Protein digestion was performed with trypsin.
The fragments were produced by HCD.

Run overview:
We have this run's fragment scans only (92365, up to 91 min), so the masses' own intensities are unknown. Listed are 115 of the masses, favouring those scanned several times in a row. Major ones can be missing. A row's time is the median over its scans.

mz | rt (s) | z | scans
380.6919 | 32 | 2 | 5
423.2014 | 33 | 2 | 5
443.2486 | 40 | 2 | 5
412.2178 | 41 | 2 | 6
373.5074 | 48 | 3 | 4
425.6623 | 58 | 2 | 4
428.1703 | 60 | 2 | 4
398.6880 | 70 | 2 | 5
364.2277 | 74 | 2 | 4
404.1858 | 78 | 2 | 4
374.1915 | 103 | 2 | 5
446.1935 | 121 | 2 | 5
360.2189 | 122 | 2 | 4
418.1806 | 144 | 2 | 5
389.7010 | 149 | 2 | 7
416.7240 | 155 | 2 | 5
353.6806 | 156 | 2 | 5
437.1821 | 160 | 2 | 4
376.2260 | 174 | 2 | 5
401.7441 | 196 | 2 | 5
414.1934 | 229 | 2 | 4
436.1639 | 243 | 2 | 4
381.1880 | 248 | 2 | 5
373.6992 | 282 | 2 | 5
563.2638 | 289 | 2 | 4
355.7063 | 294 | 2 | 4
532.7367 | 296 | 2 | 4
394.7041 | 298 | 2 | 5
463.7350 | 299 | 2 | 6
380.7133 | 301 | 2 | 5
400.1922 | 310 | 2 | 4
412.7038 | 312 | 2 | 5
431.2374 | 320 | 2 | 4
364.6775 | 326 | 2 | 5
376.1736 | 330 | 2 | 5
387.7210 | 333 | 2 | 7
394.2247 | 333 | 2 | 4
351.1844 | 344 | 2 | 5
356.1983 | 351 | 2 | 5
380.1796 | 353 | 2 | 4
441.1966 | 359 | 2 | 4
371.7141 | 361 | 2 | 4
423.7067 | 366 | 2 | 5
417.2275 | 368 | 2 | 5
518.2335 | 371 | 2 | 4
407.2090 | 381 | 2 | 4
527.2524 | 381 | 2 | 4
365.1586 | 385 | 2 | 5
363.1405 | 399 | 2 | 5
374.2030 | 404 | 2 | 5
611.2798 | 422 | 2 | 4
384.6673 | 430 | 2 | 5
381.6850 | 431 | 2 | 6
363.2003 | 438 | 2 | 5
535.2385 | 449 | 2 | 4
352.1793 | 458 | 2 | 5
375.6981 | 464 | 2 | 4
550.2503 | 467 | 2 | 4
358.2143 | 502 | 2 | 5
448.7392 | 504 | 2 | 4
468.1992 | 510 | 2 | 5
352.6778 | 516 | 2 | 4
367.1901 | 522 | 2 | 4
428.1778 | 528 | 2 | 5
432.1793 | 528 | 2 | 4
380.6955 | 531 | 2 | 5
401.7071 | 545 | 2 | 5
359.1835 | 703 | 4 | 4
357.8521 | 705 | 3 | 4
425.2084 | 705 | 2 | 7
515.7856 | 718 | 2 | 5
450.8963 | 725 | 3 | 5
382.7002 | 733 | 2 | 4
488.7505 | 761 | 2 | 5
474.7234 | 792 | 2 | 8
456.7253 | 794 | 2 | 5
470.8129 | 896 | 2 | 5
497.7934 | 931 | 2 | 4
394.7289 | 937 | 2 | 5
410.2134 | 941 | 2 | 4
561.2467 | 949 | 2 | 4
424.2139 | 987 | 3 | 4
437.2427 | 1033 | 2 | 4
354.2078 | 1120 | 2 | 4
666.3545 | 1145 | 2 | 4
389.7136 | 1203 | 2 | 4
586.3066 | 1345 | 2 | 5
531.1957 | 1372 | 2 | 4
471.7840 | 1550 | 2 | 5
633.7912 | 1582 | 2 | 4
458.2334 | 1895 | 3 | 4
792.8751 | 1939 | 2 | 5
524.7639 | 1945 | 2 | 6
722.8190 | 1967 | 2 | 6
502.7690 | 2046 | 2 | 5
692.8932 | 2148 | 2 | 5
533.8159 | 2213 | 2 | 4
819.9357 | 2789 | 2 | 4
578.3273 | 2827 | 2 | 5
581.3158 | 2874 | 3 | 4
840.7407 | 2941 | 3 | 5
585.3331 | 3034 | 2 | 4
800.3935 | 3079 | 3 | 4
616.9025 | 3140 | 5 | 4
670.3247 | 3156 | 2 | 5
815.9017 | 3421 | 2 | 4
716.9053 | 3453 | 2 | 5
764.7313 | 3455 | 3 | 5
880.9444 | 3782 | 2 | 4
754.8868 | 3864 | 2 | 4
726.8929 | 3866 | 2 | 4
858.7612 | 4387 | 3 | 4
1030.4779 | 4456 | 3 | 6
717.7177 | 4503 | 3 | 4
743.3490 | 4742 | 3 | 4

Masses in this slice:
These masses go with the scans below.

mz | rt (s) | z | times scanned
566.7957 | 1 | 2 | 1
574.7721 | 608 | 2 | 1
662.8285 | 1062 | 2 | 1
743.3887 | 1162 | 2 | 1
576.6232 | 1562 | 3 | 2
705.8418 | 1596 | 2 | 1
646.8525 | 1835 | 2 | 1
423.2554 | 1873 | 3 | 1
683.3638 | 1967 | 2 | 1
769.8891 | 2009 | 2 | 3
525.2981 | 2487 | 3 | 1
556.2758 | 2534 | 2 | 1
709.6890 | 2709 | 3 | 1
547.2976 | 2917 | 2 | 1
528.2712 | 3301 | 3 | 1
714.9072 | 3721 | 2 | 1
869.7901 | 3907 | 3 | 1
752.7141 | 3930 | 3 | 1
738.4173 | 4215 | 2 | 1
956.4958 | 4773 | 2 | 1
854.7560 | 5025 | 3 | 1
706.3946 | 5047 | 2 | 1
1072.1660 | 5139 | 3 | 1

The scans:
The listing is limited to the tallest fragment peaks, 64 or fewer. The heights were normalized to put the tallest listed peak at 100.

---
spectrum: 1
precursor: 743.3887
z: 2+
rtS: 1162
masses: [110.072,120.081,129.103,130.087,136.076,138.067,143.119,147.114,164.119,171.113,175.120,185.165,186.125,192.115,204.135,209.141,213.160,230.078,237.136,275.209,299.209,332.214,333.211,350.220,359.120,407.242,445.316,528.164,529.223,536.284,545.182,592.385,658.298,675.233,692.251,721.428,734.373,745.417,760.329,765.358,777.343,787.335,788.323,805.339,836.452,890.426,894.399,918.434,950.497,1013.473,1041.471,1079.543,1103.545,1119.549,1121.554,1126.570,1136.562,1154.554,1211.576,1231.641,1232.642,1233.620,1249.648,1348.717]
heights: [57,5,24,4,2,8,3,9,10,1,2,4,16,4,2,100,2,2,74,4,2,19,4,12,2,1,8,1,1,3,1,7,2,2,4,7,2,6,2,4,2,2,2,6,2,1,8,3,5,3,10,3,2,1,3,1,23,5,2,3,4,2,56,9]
Fragment assignments:
m/z 147.11: y1
m/z 275.21: y2
m/z 445.32: y4
m/z 592.39: y5
m/z 721.43: y6
m/z 836.45: y7
m/z 950.50: y8
m/z 1079.54: y9
m/z 1136.56: y10
m/z 1249.65: y11
m/z 1348.72: y12
m/z 237.14: b2
m/z 350.22: b3
m/z 407.24: b4
m/z 536.28: b5
m/z 765.36: b7
m/z 894.40: b8
m/z 1041.47: b9
m/z 1154.55: b10
m/z 1211.58: b11
m/z 129.10: y1-H2O
m/z 130.09: y1-NH3
m/z 1231.64: y11-H2O
m/z 209.14: a2
m/z 1013.47: a9
m/z 143.12: int(IG-CO)
m/z 171.11: int(IG)
m/z 185.17: int(VI-CO)
m/z 186.13: int(GK)
m/z 213.16: int(VI)
m/z 230.08: int(ND)
m/z 299.21: int(IGK)
m/z 359.12: int(END)
m/z 110.07: imm(H)
m/z 120.08: imm(F)
m/z 1232.64: y11-H2O iso1
Proposed sequence: HVIGENDEFIGKK [secure]

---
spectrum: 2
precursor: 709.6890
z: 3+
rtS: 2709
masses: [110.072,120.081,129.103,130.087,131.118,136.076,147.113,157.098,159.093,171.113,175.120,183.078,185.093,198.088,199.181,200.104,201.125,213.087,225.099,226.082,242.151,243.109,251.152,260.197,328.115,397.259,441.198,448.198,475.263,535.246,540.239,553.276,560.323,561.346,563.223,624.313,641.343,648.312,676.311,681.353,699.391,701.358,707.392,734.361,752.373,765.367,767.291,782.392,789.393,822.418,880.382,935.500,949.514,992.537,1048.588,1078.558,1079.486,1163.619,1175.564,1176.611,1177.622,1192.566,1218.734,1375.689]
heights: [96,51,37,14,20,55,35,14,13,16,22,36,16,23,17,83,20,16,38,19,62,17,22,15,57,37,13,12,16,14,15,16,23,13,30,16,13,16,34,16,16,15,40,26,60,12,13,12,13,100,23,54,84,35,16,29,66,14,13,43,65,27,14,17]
Fragment assignments:
m/z 147.11: y1
m/z 260.20: y2
m/z 397.26: y3
m/z 560.32: y4
m/z 707.39: y5
m/z 822.42: y6
m/z 935.50: y7
m/z 1048.59: y8
m/z 1163.62: y9
m/z 1375.69: y11
m/z 200.10: b2
m/z 624.31: b6
m/z 752.37: b7
m/z 1079.49: b10
m/z 540.24: b10++
m/z 1192.57: b11
m/z 129.10: y1-H2O
m/z 130.09: y1-NH3
m/z 183.08: b2-NH3
m/z 734.36: b7-H2O
m/z 185.09: int(PD-CO)
m/z 201.13: int(IS)
m/z 213.09: int(PD)
m/z 225.10: int(SH)
m/z 242.15: int(QI)
m/z 251.15: int(HL)
m/z 328.12: int(PDD)
m/z 441.20: int(PDDL)
m/z 448.20: int(FYH)
m/z 110.07: imm(H)
m/z 120.08: imm(F)
m/z 136.08: imm(Y)
Proposed sequence: AQISHSQPDDLIDFYHLK [secure]

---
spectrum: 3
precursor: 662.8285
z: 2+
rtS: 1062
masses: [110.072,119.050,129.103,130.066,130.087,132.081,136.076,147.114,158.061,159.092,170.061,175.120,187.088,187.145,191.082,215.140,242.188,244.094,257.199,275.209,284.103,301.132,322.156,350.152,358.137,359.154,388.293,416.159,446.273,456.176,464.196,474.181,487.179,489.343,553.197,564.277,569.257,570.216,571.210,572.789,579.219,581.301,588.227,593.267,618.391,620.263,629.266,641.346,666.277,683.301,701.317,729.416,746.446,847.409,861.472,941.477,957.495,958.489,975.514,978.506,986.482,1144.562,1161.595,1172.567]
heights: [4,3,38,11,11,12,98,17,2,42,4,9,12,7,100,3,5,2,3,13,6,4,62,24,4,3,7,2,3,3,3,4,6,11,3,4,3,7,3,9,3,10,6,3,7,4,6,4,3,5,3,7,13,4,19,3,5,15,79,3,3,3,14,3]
Fragment assignments:
m/z 147.11: y1
m/z 275.21: y2
m/z 388.29: y3
m/z 489.34: y4
m/z 618.39: y5
m/z 746.45: y6
m/z 861.47: y7
m/z 975.51: y8
m/z 1161.60: y9
m/z 581.30: y9++
m/z 350.15: b2
m/z 464.20: b3
m/z 579.22: b4
m/z 129.10: y1-H2O
m/z 130.09: y1-NH3
m/z 257.20: y2-H2O
m/z 729.42: y6-NH3
m/z 958.49: y8-NH3
m/z 1144.56: y9-NH3
m/z 572.79: y9-NH3++
m/z 322.16: a2
m/z 187.15: int(TL-CO)
m/z 215.14: int(TL)
m/z 242.19: int(LK)
m/z 244.09: int(DQ)
m/z 301.13: int(WN)
m/z 358.14: int(NDQ)
m/z 416.16: int(WND)
m/z 487.18: int(NDQE)
m/z 136.08: imm(Y)
m/z 159.09: imm(W)
Proposed sequence: YWNDQETLKK [secure]

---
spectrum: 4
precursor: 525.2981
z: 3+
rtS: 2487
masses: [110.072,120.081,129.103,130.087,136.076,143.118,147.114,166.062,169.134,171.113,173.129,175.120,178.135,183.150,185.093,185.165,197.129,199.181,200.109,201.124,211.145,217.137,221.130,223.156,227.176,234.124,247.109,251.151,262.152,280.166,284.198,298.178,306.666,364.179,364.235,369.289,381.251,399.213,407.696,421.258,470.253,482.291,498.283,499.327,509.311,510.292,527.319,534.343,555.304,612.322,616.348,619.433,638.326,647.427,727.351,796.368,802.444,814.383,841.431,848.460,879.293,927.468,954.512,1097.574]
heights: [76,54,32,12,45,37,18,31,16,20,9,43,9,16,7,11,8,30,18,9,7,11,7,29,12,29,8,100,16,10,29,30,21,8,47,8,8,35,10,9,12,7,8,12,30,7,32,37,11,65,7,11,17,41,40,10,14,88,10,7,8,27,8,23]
Fragment assignments:
m/z 175.12: y1
m/z 262.15: y2
m/z 399.21: y3
m/z 200.11: y3++
m/z 498.28: y4
m/z 555.30: y5
m/z 612.32: y6
m/z 306.67: y6++
m/z 727.35: y7
m/z 364.18: y7++
m/z 814.38: y8
m/z 407.70: y8++
m/z 927.47: y9
m/z 1097.57: y11
m/z 251.15: b2
m/z 364.24: b3
m/z 534.34: b5
m/z 647.43: b6
m/z 796.37: y8-H2O
m/z 223.16: a2
m/z 619.43: a6
m/z 143.12: int(IG-CO)
m/z 171.11: int(IG)
m/z 173.13: int(LS-CO)
m/z 199.18: int(LI-CO)
m/z 201.12: int(LS)
m/z 227.18: int(LI)
m/z 284.20: int(LIG)
m/z 421.26: int(HLIG)
m/z 110.07: imm(H)
Proposed sequence: LHLIGLLSDGGVHSR [secure]

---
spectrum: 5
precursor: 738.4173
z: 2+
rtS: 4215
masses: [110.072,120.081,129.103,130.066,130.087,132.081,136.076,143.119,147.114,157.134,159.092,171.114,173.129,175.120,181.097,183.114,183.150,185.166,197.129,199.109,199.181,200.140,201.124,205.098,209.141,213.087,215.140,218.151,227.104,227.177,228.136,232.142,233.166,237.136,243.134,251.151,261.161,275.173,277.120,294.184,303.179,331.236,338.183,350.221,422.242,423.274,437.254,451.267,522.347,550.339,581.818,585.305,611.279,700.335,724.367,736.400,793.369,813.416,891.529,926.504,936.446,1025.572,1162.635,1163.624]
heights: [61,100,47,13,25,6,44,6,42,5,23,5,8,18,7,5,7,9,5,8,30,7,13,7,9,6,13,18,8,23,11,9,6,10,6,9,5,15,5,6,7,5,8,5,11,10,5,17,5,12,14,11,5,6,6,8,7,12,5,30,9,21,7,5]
Fragment assignments:
m/z 147.11: y1
m/z 218.15: y2
m/z 275.17: y3
m/z 422.24: y4
m/z 585.31: y5
m/z 700.34: y6
m/z 813.42: y7
m/z 926.50: y8
m/z 1025.57: y9
m/z 1162.64: y10
m/z 581.82: y10++
m/z 201.12: b2
m/z 451.27: b4
m/z 550.34: b5
m/z 891.53: b8
m/z 129.10: y1-H2O
m/z 130.09: y1-NH3
m/z 200.14: y2-H2O
m/z 183.11: b2-H2O
m/z 173.13: a2
m/z 423.27: a4
m/z 199.18: int(LL-CO)
m/z 205.10: int(FG)
m/z 209.14: int(HV-CO)
m/z 227.18: int(LL)
m/z 237.14: int(HV)
m/z 251.15: int(LH)
m/z 338.18: int(SLH)
m/z 350.22: int(LHV)
m/z 437.25: int(SLHV)
m/z 110.07: imm(H)
m/z 120.08: imm(F)
m/z 136.08: imm(Y)
Proposed sequence: ISLHVLLDYFGAK [secure]

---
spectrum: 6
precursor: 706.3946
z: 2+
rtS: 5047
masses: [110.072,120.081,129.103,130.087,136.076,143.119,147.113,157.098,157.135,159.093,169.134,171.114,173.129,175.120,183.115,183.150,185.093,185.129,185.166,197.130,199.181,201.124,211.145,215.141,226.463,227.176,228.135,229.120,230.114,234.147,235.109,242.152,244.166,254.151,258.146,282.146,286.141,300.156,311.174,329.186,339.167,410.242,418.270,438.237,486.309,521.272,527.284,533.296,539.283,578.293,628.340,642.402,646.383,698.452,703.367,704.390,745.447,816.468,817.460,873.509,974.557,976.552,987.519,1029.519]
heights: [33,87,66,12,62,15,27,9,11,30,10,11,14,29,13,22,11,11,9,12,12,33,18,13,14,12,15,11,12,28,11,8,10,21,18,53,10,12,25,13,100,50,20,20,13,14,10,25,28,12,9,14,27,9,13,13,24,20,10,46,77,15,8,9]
Fragment assignments:
m/z 147.11: y1
m/z 234.15: y2
m/z 418.27: y4
m/z 533.30: y5
m/z 646.38: y6
m/z 745.45: y7
m/z 873.51: y9
m/z 974.56: y10
m/z 282.15: b3
m/z 339.17: b4
m/z 438.24: b5
m/z 539.28: b6
m/z 129.10: y1-H2O
m/z 130.09: y1-NH3
m/z 521.27: b6-H2O
m/z 578.29: b7-H2O
m/z 254.15: a3
m/z 311.17: a4
m/z 410.24: a5
m/z 228.14: int(GLG)
m/z 230.11: int(TGA)
m/z 258.15: int(GVT)
m/z 300.16: int(LDA)
m/z 329.19: int(VTGA)
Proposed sequence: (-17.03)-QGLGVTGAVLDALSK [secure]

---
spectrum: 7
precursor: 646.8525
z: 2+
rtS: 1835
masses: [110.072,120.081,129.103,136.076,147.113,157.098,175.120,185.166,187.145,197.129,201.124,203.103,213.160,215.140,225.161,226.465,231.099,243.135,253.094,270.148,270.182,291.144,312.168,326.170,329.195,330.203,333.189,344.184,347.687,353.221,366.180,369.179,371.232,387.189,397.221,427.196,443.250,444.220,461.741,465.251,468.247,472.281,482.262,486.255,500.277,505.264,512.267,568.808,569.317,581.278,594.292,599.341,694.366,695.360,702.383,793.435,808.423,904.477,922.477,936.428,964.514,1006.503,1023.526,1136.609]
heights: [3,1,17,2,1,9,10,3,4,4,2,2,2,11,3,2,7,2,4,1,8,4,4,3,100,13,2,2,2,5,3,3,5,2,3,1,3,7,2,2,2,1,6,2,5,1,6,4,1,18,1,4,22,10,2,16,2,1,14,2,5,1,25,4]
Fragment assignments:
m/z 175.12: y1
m/z 329.20: y3
m/z 444.22: y4
m/z 581.28: y5
m/z 694.37: y6
m/z 347.69: y6++
m/z 793.44: y7
m/z 397.22: y7++
m/z 922.48: y8
m/z 461.74: y8++
m/z 1023.53: y9
m/z 512.27: y9++
m/z 1136.61: y10
m/z 568.81: y10++
m/z 157.10: b2
m/z 270.18: b3
m/z 371.23: b4
m/z 500.28: b5
m/z 599.34: b6
m/z 964.51: b9
m/z 312.17: y3-NH3
m/z 427.20: y4-NH3
m/z 1006.50: y9-NH3
m/z 353.22: b4-H2O
m/z 482.26: b5-H2O
m/z 129.10: a2
m/z 472.28: a5
m/z 185.17: int(VI-CO)
m/z 187.15: int(IT-CO)
m/z 197.13: int(IT-H2O)
m/z 203.10: int(TE-CO)
m/z 213.16: int(VI)
m/z 215.14: int(IT)
m/z 231.10: int(TE)
m/z 253.09: int(HD)
m/z 326.17: int(ITE-H2O)
m/z 344.18: int(ITE)
m/z 366.18: int(IHD)
m/z 443.25: int(VITE)
m/z 465.25: int(VIHD)
m/z 110.07: imm(H)
Proposed sequence: GVITEVIHDPGR [secure]

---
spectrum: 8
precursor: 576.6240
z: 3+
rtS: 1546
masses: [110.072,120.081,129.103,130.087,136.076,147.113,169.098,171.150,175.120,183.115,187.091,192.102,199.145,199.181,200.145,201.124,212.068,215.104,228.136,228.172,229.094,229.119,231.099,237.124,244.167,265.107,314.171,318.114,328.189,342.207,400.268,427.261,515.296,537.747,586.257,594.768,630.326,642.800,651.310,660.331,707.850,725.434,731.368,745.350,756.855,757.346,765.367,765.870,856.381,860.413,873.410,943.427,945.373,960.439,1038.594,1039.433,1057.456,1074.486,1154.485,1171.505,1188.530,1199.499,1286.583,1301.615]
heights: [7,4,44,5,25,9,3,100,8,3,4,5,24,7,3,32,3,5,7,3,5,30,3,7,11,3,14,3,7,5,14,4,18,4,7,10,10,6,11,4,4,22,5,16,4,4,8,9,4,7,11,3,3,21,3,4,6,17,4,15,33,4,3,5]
Fragment assignments:
m/z 147.11: y1
m/z 244.17: y2
m/z 400.27: y3
m/z 515.30: y4
m/z 630.33: y5
m/z 745.35: y6
m/z 873.41: y7
m/z 960.44: y8
m/z 1074.49: y9
m/z 537.75: y9++
m/z 1188.53: y10
m/z 594.77: y10++
m/z 1301.62: y11
m/z 651.31: y11++
m/z 707.85: y12++
m/z 765.37: y13++
m/z 199.15: b2
m/z 314.17: b3
m/z 427.26: b4
m/z 129.10: y1-H2O
m/z 130.09: y1-NH3
m/z 856.38: y7-NH3
m/z 1057.46: y9-NH3
m/z 1171.51: y10-NH3
m/z 586.26: y10-NH3++
m/z 642.80: y11-NH3++
m/z 756.86: y13-NH3++
m/z 171.15: a2
m/z 201.12: int(DL-CO)
m/z 215.10: int(VD)
m/z 228.14: int(IN)
m/z 229.09: int(NN)
m/z 229.12: int(DL)
m/z 328.19: int(VDL)
m/z 765.87: y13++ iso1
Proposed sequence: VVDLINNSQDDDRPK [secure]

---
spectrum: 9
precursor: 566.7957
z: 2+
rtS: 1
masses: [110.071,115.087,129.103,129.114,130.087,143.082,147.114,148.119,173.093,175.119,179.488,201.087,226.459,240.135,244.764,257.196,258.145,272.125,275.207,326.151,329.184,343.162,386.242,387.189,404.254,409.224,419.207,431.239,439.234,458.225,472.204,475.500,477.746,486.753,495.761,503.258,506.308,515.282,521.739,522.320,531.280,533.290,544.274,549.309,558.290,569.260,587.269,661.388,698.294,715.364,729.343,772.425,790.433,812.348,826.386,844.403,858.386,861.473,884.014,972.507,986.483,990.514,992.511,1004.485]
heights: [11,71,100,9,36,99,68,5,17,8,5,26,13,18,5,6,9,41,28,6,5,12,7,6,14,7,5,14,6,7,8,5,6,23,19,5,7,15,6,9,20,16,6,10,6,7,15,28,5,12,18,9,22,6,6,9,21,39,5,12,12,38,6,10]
Fragment assignments:
m/z 147.11: y1
m/z 275.21: y2
m/z 404.25: y3
m/z 533.29: y4
m/z 661.39: y5
m/z 790.43: y6
m/z 861.47: y7
m/z 431.24: y7++
m/z 990.51: y8
m/z 495.76: y8++
m/z 531.28: y9++
m/z 143.08: b2
m/z 272.13: b3
m/z 343.16: b4
m/z 472.20: b5
m/z 729.34: b7
m/z 858.39: b8
m/z 986.48: b9
m/z 129.10: y1-H2O
m/z 130.09: y1-NH3
m/z 257.20: y2-H2O
m/z 386.24: y3-H2O
m/z 515.28: y4-H2O
m/z 772.43: y6-H2O
m/z 972.51: y8-H2O
m/z 486.75: y8-H2O++
m/z 115.09: a2
m/z 558.29: precursor-NH3++
m/z 173.09: int(AE-CO)
m/z 201.09: int(AE)
m/z 240.14: int(EK-H2O)
m/z 258.15: int(EK)
m/z 329.18: int(AEK)
m/z 387.19: int(EKE)
m/z 458.23: int(EAEK)
m/z 148.12: y1 iso1
Proposed sequence: AAEAEKEEKK [secure]

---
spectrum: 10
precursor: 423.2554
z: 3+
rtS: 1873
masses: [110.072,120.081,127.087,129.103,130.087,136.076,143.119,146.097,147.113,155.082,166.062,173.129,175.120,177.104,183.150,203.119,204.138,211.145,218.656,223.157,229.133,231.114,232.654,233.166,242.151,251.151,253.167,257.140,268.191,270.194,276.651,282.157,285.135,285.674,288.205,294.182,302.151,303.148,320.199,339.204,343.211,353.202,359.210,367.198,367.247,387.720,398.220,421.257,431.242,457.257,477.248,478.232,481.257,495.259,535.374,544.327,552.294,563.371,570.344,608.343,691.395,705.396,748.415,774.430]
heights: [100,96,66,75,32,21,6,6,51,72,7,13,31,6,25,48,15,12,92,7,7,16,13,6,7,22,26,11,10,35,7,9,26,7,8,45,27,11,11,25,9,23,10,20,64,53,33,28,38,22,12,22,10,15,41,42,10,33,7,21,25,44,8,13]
Fragment assignments:
m/z 147.11: y1
m/z 204.14: y2
m/z 367.20: y3
m/z 495.26: y4
m/z 608.34: y5
m/z 705.40: y6
m/z 353.20: y6++
m/z 270.19: b2
m/z 367.25: b3
m/z 232.65: b4++
m/z 563.37: b5
m/z 129.10: y1-H2O
m/z 130.09: y1-NH3
m/z 477.25: y4-H2O
m/z 478.23: y4-NH3
m/z 253.17: b2-NH3
m/z 127.09: b2-NH3++
m/z 175.12: b3-H2O++
m/z 535.37: a5
m/z 294.18: int(PPV)
m/z 339.20: int(PLQ)
m/z 136.08: imm(Y)
Proposed sequence: LRPPVPLQYGK [secure]

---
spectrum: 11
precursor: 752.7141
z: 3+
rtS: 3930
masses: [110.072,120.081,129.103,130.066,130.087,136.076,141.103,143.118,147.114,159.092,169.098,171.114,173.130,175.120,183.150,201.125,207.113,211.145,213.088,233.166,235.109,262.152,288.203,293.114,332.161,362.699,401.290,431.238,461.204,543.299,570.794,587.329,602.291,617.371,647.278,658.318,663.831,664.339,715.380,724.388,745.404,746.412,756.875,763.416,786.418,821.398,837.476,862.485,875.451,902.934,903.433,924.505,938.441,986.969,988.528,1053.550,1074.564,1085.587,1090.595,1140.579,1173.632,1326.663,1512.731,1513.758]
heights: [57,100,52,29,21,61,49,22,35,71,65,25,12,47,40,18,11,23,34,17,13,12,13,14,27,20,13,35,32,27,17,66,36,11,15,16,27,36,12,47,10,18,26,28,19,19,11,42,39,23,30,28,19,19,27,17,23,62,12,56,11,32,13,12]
Fragment assignments:
m/z 175.12: y1
m/z 431.24: y5
m/z 587.33: y7
m/z 724.39: y8
m/z 362.70: y8++
m/z 837.48: y9
m/z 924.51: y10
m/z 1053.55: y11
m/z 1140.58: y12
m/z 570.79: y12++
m/z 1326.66: y13
m/z 663.83: y13++
m/z 1512.73: y14
m/z 756.88: y14++
m/z 821.40: y15++
m/z 902.93: y16++
m/z 938.44: y17++
m/z 986.97: y18++
m/z 658.32: y18+++
m/z 171.11: b2
m/z 143.12: a2
m/z 141.10: int(PA-CO)
m/z 169.10: int(PA)
m/z 173.13: int(SL-CO)
m/z 183.15: int(IP-CO)
m/z 201.13: int(SL)
m/z 207.11: int(AY-CO)
m/z 211.15: int(IP)
m/z 235.11: int(AY)
m/z 293.11: int(YE)
m/z 332.16: int(PAY)
m/z 461.20: int(PAYE)
m/z 110.07: imm(H)
m/z 136.08: imm(Y)
m/z 159.09: imm(W)
m/z 664.34: y13++ iso1
m/z 903.43: y16++ iso1
Proposed sequence: LGIPAYEWWSESLHGVGAAGR [secure]

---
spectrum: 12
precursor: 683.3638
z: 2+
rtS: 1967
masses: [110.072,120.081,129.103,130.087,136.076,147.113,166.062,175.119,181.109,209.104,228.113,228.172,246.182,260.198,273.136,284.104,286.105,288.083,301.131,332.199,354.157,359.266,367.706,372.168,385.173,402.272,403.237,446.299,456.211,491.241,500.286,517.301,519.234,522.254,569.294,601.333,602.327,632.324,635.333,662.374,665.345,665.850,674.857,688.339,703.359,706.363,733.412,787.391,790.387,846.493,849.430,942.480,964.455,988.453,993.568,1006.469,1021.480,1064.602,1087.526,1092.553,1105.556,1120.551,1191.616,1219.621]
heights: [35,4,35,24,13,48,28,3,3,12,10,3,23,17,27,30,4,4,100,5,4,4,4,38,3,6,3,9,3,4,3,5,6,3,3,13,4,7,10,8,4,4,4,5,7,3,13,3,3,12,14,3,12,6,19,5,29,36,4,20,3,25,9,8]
Fragment assignments:
m/z 147.11: y1
m/z 246.18: y2
m/z 402.27: y4
m/z 517.30: y5
m/z 632.32: y6
m/z 522.25: b4
m/z 635.33: b5
m/z 367.71: b6++
m/z 849.43: b7
m/z 964.46: b8
m/z 1021.48: b9
m/z 1120.55: b10
m/z 1219.62: b11
m/z 129.10: y1-H2O
m/z 130.09: y1-NH3
m/z 228.17: y2-H2O
m/z 1191.62: y11-H2O
m/z 1092.55: a10
m/z 674.86: precursor-NH3++
m/z 288.08: int(DDG)
m/z 136.08: imm(Y)
Proposed sequence: RYAMLVDDGVVK [secure]
Probable second peptide in the scan: YHAFLASESVIK, charge 2, m/z 682.86; its peaks: y2 260.20, b2 301.13, y3 359.27, b3 372.17, y4 446.30, b4 519.23, y6 662.37, b6 703.36, y7 733.41, b7 790.39, y8 846.49, y9 993.57, b9 1006.47, y10 1064.60

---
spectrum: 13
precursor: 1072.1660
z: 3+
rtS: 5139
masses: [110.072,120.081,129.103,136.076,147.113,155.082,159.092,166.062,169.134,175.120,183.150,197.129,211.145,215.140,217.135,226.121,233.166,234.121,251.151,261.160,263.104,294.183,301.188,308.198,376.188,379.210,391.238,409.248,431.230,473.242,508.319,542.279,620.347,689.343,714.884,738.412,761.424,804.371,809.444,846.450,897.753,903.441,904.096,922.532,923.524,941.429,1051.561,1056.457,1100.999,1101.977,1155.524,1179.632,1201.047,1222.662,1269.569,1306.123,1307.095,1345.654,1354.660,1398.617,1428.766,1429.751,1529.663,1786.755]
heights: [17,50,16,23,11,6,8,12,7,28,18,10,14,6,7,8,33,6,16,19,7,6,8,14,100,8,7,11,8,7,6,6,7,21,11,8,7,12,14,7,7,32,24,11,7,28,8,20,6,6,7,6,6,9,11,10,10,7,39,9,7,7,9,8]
Fragment assignments:
m/z 175.12: y1
m/z 379.21: y3
m/z 542.28: y4
m/z 689.34: y5
m/z 804.37: y6
m/z 941.43: y7
m/z 1056.46: y8
m/z 1155.52: y9
m/z 1269.57: y10
m/z 1398.62: y11
m/z 1529.66: y12
m/z 1786.76: y14
m/z 1201.05: y20++
m/z 1306.12: y22++
m/z 261.16: b2
m/z 376.19: b3
m/z 233.17: a2
m/z 183.15: int(PL-CO)
m/z 197.13: int(LT-H2O)
m/z 211.15: int(PL)
m/z 215.14: int(LT)
m/z 263.10: int(FD)
m/z 308.20: int(PPL)
m/z 409.25: int(PPLT)
m/z 508.32: int(PPLTV)
m/z 110.07: imm(H)
m/z 120.08: imm(F)
m/z 136.08: imm(Y)
Proposed sequence: LFDMPPLTVTEAIEQMENVDHDFYGFR [secure]

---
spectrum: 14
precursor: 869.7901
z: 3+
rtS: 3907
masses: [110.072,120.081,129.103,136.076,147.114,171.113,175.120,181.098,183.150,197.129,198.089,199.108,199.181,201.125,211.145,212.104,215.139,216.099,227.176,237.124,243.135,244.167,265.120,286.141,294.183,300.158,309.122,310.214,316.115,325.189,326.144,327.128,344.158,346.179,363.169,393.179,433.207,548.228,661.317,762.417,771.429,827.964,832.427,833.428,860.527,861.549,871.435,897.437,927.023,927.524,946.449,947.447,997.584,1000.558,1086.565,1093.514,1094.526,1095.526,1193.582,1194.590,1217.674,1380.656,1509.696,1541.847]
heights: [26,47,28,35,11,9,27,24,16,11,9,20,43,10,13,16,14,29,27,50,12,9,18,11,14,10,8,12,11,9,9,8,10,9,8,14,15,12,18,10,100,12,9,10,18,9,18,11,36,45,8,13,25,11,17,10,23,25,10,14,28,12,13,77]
Fragment assignments:
m/z 175.12: y1
m/z 860.53: y8
m/z 997.58: y9
m/z 1217.67: y11
m/z 1541.85: y14
m/z 771.43: y14++
m/z 827.96: y15++
m/z 927.02: y17++
m/z 1000.56: y18++
m/z 265.12: b2
m/z 393.18: b3
m/z 762.42: y14-H2O++
m/z 237.12: a2
m/z 171.11: int(LG)
m/z 181.10: int(PT-H2O)
m/z 183.15: int(IP-CO)
m/z 197.13: int(TI-H2O)
m/z 198.09: int(QS-H2O)
m/z 199.11: int(PT)
m/z 201.13: int(IS)
m/z 211.15: int(IP)
m/z 212.10: int(PN)
m/z 215.14: int(TI)
m/z 216.10: int(QS)
m/z 325.19: int(IPN)
m/z 344.16: int(QSQ)
m/z 346.18: int(FPT)
m/z 363.17: int(SQF)
m/z 110.07: imm(H)
m/z 120.08: imm(F)
m/z 136.08: imm(Y)
m/z 927.52: y17++ iso1
Proposed sequence: TYQSQFPTIPNLGYHSVISSLVR [probable]

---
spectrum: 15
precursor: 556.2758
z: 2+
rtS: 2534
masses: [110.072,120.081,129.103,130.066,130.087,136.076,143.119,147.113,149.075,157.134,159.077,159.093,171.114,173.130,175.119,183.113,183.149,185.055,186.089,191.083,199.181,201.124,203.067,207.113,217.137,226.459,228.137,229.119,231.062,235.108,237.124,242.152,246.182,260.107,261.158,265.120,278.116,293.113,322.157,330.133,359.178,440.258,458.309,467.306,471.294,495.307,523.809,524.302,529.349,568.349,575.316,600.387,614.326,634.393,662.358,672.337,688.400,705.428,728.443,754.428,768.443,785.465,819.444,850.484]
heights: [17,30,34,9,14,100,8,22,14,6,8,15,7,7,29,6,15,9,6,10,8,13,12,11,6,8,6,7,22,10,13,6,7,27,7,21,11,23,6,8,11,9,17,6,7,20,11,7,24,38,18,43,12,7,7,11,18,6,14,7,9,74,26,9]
Fragment assignments:
m/z 175.12: y1
m/z 575.32: y5
m/z 688.40: y6
m/z 819.44: y7
m/z 293.11: b2
m/z 265.12: a2
m/z 136.08: imm(Y)
Proposed sequence: YEMLAELSR [probable]

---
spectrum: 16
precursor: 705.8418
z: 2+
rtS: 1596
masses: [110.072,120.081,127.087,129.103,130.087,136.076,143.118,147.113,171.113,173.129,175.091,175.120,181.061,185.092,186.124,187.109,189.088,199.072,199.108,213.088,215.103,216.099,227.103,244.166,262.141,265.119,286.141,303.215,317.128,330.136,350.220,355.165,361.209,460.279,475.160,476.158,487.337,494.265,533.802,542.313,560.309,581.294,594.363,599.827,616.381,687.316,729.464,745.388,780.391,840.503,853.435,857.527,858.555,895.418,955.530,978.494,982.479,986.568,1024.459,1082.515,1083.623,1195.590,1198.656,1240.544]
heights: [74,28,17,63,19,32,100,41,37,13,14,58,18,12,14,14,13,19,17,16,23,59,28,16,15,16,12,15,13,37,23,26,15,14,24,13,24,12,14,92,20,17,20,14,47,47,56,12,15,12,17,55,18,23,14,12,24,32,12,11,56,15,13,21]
Fragment assignments:
m/z 147.11: y1
m/z 262.14: y2
m/z 361.21: y3
m/z 460.28: y4
m/z 853.44: y7
m/z 982.48: y8
m/z 1195.59: y10
m/z 216.10: b2
m/z 129.10: y1-H2O
m/z 130.09: y1-NH3
m/z 199.07: b2-NH3
m/z 136.08: imm(Y)
Proposed sequence: SQNVETYEVVDK [secure]
Probable second peptide in the scan: AVDTEDAQSFAEK, charge 2, m/z 705.82; its peaks: b2 171.11, b3 286.14, y4 494.27, y5 581.29, y7 780.39, y8 895.42, y9 1024.46, y11 1240.54

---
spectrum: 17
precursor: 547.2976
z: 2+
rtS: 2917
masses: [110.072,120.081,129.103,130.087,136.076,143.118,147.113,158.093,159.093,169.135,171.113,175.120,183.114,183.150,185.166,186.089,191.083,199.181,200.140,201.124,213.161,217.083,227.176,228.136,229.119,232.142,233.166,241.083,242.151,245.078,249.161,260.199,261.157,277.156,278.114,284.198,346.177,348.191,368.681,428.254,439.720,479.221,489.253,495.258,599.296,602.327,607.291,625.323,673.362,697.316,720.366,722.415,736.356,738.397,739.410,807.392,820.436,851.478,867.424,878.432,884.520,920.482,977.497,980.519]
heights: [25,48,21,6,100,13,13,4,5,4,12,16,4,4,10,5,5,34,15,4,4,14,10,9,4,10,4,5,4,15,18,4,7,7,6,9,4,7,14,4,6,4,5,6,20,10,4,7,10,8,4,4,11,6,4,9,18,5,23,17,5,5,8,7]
Fragment assignments:
m/z 147.11: y1
m/z 261.16: y2
m/z 348.19: y3
m/z 495.26: y4
m/z 697.32: y6
m/z 867.42: y8
m/z 980.52: y9
m/z 227.18: b2
m/z 284.20: b3
m/z 129.10: y1-H2O
m/z 130.09: y1-NH3
m/z 199.18: a2
m/z 120.08: imm(F)
Proposed sequence: LLGLSDFSNK [secure]

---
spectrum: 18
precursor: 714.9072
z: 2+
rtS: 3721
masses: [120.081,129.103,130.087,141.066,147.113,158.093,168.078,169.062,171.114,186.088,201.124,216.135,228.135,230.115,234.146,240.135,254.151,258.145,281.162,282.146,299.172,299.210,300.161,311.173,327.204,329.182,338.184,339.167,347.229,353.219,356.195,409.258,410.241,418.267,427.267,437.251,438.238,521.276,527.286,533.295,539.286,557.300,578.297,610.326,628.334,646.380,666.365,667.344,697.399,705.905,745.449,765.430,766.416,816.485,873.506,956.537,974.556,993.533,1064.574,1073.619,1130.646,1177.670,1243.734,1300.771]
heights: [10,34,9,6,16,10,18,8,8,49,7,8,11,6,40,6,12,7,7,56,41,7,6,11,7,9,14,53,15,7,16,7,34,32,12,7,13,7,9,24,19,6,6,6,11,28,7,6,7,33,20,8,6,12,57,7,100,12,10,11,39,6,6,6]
Relative to scan 6, the neutral mass is about 17.03 Da heavier. Recurring here: scan 6's y1, y2, y4, y5, y6, y7, y9 and y10. Shifted by that mass: that scan's b3 to 299.17, b4 to 356.20.
Fragment assignments:
m/z 147.11: y1
m/z 234.15: y2
m/z 347.23: y3
m/z 418.27: y4
m/z 533.30: y5
m/z 646.38: y6
m/z 745.45: y7
m/z 816.49: y8
m/z 873.51: y9
m/z 974.56: y10
m/z 1073.62: y11
m/z 1130.65: y12
m/z 1243.73: y13
m/z 186.09: b2
m/z 299.17: b3
m/z 356.20: b4
m/z 129.10: y1-H2O
m/z 130.09: y1-NH3
m/z 216.14: y2-H2O
m/z 956.54: y10-H2O
m/z 168.08: b2-H2O
m/z 169.06: b2-NH3
m/z 281.16: b3-H2O
m/z 282.15: b3-NH3
m/z 338.18: b4-H2O
m/z 339.17: b4-NH3
m/z 438.24: b5-NH3
m/z 539.29: b6-NH3
m/z 666.37: b8-H2O
m/z 667.34: b8-NH3
m/z 765.43: b9-H2O
m/z 766.42: b9-NH3
m/z 993.53: b11-H2O
m/z 1064.57: b12-H2O
m/z 1177.67: b13-H2O
m/z 158.09: a2
m/z 705.91: precursor-H2O++
m/z 171.11: int(GL)
m/z 201.12: int(VT)
m/z 228.14: int(GLG)
m/z 230.12: int(TGA)
m/z 240.14: int(GVT-H2O)
m/z 258.15: int(GVT)
m/z 327.20: int(GLGV)
m/z 329.18: int(VTGA)
Proposed sequence: QGLGVTGAVLDALSK [secure]

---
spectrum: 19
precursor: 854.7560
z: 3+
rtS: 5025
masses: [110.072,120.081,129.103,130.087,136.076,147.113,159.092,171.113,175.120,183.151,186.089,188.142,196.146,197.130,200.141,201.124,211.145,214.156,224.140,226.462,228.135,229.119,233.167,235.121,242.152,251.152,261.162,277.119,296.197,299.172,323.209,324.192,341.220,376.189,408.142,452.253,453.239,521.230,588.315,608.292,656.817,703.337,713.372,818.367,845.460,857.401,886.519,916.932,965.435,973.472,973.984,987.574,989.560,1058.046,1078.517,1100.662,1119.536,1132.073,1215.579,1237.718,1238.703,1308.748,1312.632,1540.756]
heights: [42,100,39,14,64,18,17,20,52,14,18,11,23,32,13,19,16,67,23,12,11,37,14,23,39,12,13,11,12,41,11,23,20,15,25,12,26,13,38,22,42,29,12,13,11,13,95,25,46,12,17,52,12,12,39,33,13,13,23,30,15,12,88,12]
Fragment assignments:
m/z 175.12: y1
m/z 588.32: y5
m/z 703.34: y6
m/z 818.37: y7
m/z 965.44: y8
m/z 1078.52: y9
m/z 1215.58: y10
m/z 608.29: y10++
m/z 1312.63: y11
m/z 656.82: y11++
m/z 713.37: y12++
m/z 1540.76: y13
m/z 916.93: y15++
m/z 973.47: y16++
m/z 242.15: b2
m/z 341.22: b3
m/z 224.14: b2-H2O
m/z 323.21: b3-H2O
m/z 324.19: b3-NH3
m/z 452.25: b4-H2O
m/z 453.24: b4-NH3
m/z 1119.54: b9-H2O
m/z 214.16: a2
m/z 183.15: int(LP-CO)
m/z 186.09: int(QG)
m/z 201.12: int(VE-CO)
m/z 211.15: int(LP)
m/z 229.12: int(VE)
m/z 233.17: int(FL-CO)
m/z 235.12: int(PH)
m/z 251.15: int(HL)
m/z 261.16: int(FL)
m/z 277.12: int(EF)
m/z 376.19: int(VEF)
m/z 408.14: int(YED)
m/z 521.23: int(LYED)
m/z 110.07: imm(H)
m/z 120.08: imm(F)
m/z 136.08: imm(Y)
Proposed sequence: QLVEFLYEDLPHLFDDQGIDR [secure]
Probable second peptide in the scan: LGQFYDFFSFAHLTPPIQYIR, charge 3, m/z 854.11; its peaks: b2 171.11, b3 299.17, y7 886.52, y10 1237.72, y11 1308.75

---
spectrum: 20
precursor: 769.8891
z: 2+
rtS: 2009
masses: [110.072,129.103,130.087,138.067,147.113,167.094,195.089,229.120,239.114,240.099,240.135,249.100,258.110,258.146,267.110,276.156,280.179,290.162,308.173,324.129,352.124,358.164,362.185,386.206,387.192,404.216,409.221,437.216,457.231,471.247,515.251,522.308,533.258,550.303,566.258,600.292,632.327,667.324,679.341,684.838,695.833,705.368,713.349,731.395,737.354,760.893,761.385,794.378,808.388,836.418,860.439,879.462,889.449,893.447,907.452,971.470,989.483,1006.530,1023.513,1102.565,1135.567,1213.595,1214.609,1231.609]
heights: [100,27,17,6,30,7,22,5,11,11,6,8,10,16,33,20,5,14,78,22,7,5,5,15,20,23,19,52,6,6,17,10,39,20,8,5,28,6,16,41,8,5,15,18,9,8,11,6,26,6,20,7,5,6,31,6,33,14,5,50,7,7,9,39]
Fragment assignments:
m/z 147.11: y1
m/z 276.16: y2
m/z 404.22: y3
m/z 533.26: y4
m/z 632.33: y5
m/z 731.40: y6
m/z 860.44: y7
m/z 989.48: y8
m/z 1102.57: y9
m/z 1231.61: y10
m/z 684.84: y11++
m/z 713.35: y12++
m/z 308.17: b3
m/z 437.22: b4
m/z 550.30: b5
m/z 679.34: b6
m/z 808.39: b7
m/z 907.45: b8
m/z 1006.53: b9
m/z 1135.57: b10
m/z 129.10: y1-H2O
m/z 130.09: y1-NH3
m/z 258.15: y2-H2O
m/z 386.21: y3-H2O
m/z 387.19: y3-NH3
m/z 515.25: y4-H2O
m/z 971.47: y8-H2O
m/z 1213.60: y10-H2O
m/z 290.16: b3-H2O
m/z 889.45: b8-H2O
m/z 280.18: a3
m/z 409.22: a4
m/z 522.31: a5
m/z 879.46: a8
m/z 760.89: precursor-H2O++
m/z 761.39: precursor-NH3++
m/z 167.09: int(GH-CO)
m/z 195.09: int(GH)
m/z 229.12: int(EV)
m/z 239.11: int(HE-CO)
m/z 240.10: int(EQ-H2O)
m/z 249.10: int(HE-H2O)
m/z 258.11: int(EQ)
m/z 267.11: int(HE)
m/z 324.13: int(GHE)
m/z 358.16: int(EEV)
m/z 457.23: int(EEVV)
m/z 471.25: int(LEEV)
m/z 110.07: imm(H)
Proposed sequence: LGHELEEVVEQEK [secure]

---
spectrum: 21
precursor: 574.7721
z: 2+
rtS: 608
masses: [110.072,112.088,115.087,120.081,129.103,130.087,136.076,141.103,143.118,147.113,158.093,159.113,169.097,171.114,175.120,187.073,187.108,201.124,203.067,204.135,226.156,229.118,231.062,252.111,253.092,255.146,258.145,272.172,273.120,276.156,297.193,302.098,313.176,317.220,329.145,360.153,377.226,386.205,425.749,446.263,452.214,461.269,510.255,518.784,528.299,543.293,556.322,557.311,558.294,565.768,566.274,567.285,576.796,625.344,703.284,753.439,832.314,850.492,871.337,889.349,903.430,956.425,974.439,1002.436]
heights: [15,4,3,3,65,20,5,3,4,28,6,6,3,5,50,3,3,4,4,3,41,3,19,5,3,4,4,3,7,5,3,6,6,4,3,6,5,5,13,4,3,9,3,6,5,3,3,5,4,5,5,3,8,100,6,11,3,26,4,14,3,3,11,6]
Fragment assignments:
m/z 147.11: y1
m/z 317.22: y3
m/z 446.26: y4
m/z 510.26: y9++
m/z 187.07: b2
m/z 703.28: b6
m/z 889.35: b8
m/z 1002.44: b9
m/z 129.10: y1-H2O
m/z 130.09: y1-NH3
m/z 871.34: b8-H2O
m/z 974.44: a9
m/z 565.77: precursor-H2O++
m/z 112.09: imm(R-NH3)
m/z 566.27: precursor-H2O++ iso1
Proposed sequence: EGMNRDEGIK [secure]

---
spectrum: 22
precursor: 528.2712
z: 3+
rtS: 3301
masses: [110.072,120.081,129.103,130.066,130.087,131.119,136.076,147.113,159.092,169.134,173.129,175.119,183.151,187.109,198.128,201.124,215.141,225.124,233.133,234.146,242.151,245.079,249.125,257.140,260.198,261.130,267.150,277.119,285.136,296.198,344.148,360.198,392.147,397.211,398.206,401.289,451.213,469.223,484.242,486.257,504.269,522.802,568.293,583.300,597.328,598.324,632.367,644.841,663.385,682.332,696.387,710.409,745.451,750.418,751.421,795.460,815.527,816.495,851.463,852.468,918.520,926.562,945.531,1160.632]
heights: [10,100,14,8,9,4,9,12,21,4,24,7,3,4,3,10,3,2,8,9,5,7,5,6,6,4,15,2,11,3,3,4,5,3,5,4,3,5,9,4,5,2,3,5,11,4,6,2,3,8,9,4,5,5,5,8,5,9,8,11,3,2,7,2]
Fragment assignments:
m/z 147.11: y1
m/z 260.20: y2
m/z 504.27: y4
m/z 632.37: y5
m/z 745.45: y6
m/z 816.50: y7
m/z 945.53: y8
m/z 522.80: y9++
m/z 644.84: y11++
m/z 129.10: y1-H2O
m/z 130.09: y1-NH3
m/z 486.26: y4-H2O
m/z 267.15: a2
m/z 344.15: int(EDV)
m/z 392.15: int(FED)
m/z 120.08: imm(F)
Proposed sequence: FFEDVEAIKDELK [secure]

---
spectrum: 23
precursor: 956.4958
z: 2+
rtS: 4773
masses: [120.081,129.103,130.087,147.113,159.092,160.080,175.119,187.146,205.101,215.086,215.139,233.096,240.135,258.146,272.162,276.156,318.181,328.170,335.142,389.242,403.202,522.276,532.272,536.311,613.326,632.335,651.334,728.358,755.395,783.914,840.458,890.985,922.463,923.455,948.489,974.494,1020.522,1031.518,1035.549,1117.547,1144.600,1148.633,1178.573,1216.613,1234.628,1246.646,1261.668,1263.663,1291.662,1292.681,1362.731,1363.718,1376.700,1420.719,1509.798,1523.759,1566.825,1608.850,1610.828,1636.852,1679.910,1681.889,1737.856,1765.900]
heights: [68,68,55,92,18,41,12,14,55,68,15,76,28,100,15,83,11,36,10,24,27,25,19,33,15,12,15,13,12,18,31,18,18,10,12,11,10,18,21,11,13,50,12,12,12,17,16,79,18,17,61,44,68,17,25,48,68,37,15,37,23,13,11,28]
Fragment assignments:
m/z 147.11: y1
m/z 276.16: y2
m/z 389.24: y3
m/z 536.31: y4
m/z 651.33: y5
m/z 922.46: y7
m/z 1035.55: y8
m/z 1148.63: y9
m/z 1263.66: y10
m/z 632.34: y10++
m/z 1362.73: y11
m/z 1509.80: y12
m/z 755.40: y12++
m/z 1566.83: y13
m/z 783.91: y13++
m/z 1679.91: y14
m/z 840.46: y14++
m/z 890.99: y15++
m/z 233.10: b2
m/z 403.20: b4
m/z 1261.67: b11
m/z 1376.70: b12
m/z 1523.76: b13
m/z 1636.85: b14
m/z 1765.90: b15
m/z 129.10: y1-H2O
m/z 130.09: y1-NH3
m/z 258.15: y2-H2O
m/z 1246.65: y10-NH3
m/z 215.09: b2-H2O
m/z 328.17: b3-H2O
m/z 205.10: a2
m/z 318.18: a3
m/z 1608.85: a14
m/z 187.15: int(TL-CO)
m/z 215.14: int(TL)
m/z 272.16: int(TLG)
m/z 120.08: imm(F)
Proposed sequence: MTLGFVDLLRDDFIEK [secure]

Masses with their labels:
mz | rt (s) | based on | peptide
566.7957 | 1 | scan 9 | AAEAEKEEKK
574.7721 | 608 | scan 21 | EGMNRDEGIK
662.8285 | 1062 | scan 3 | YWNDQETLKK
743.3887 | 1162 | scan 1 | HVIGENDEFIGKK
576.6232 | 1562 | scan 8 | VVDLINNSQDDDRPK
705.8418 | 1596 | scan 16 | SQNVETYEVVDK
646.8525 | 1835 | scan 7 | GVITEVIHDPGR
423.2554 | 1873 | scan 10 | LRPPVPLQYGK
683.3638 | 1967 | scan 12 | RYAMLVDDGVVK
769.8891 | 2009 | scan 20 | LGHELEEVVEQEK
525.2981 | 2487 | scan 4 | LHLIGLLSDGGVHSR
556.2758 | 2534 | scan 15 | YEMLAELSR
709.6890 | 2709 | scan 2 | AQISHSQPDDLIDFYHLK
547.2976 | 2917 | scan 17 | LLGLSDFSNK
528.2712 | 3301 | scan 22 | FFEDVEAIKDELK
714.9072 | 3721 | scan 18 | QGLGVTGAVLDALSK
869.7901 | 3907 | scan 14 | TYQSQFPTIPNLGYHSVISSLVR
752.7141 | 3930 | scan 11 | LGIPAYEWWSESLHGVGAAGR
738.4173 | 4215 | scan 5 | ISLHVLLDYFGAK
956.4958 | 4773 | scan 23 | MTLGFVDLLRDDFIEK
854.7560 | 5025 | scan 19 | QLVEFLYEDLPHLFDDQGIDR
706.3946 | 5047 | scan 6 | (-17.03)-QGLGVTGAVLDALSK
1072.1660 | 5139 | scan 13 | LFDMPPLTVTEAIEQMENVDHDFYGFR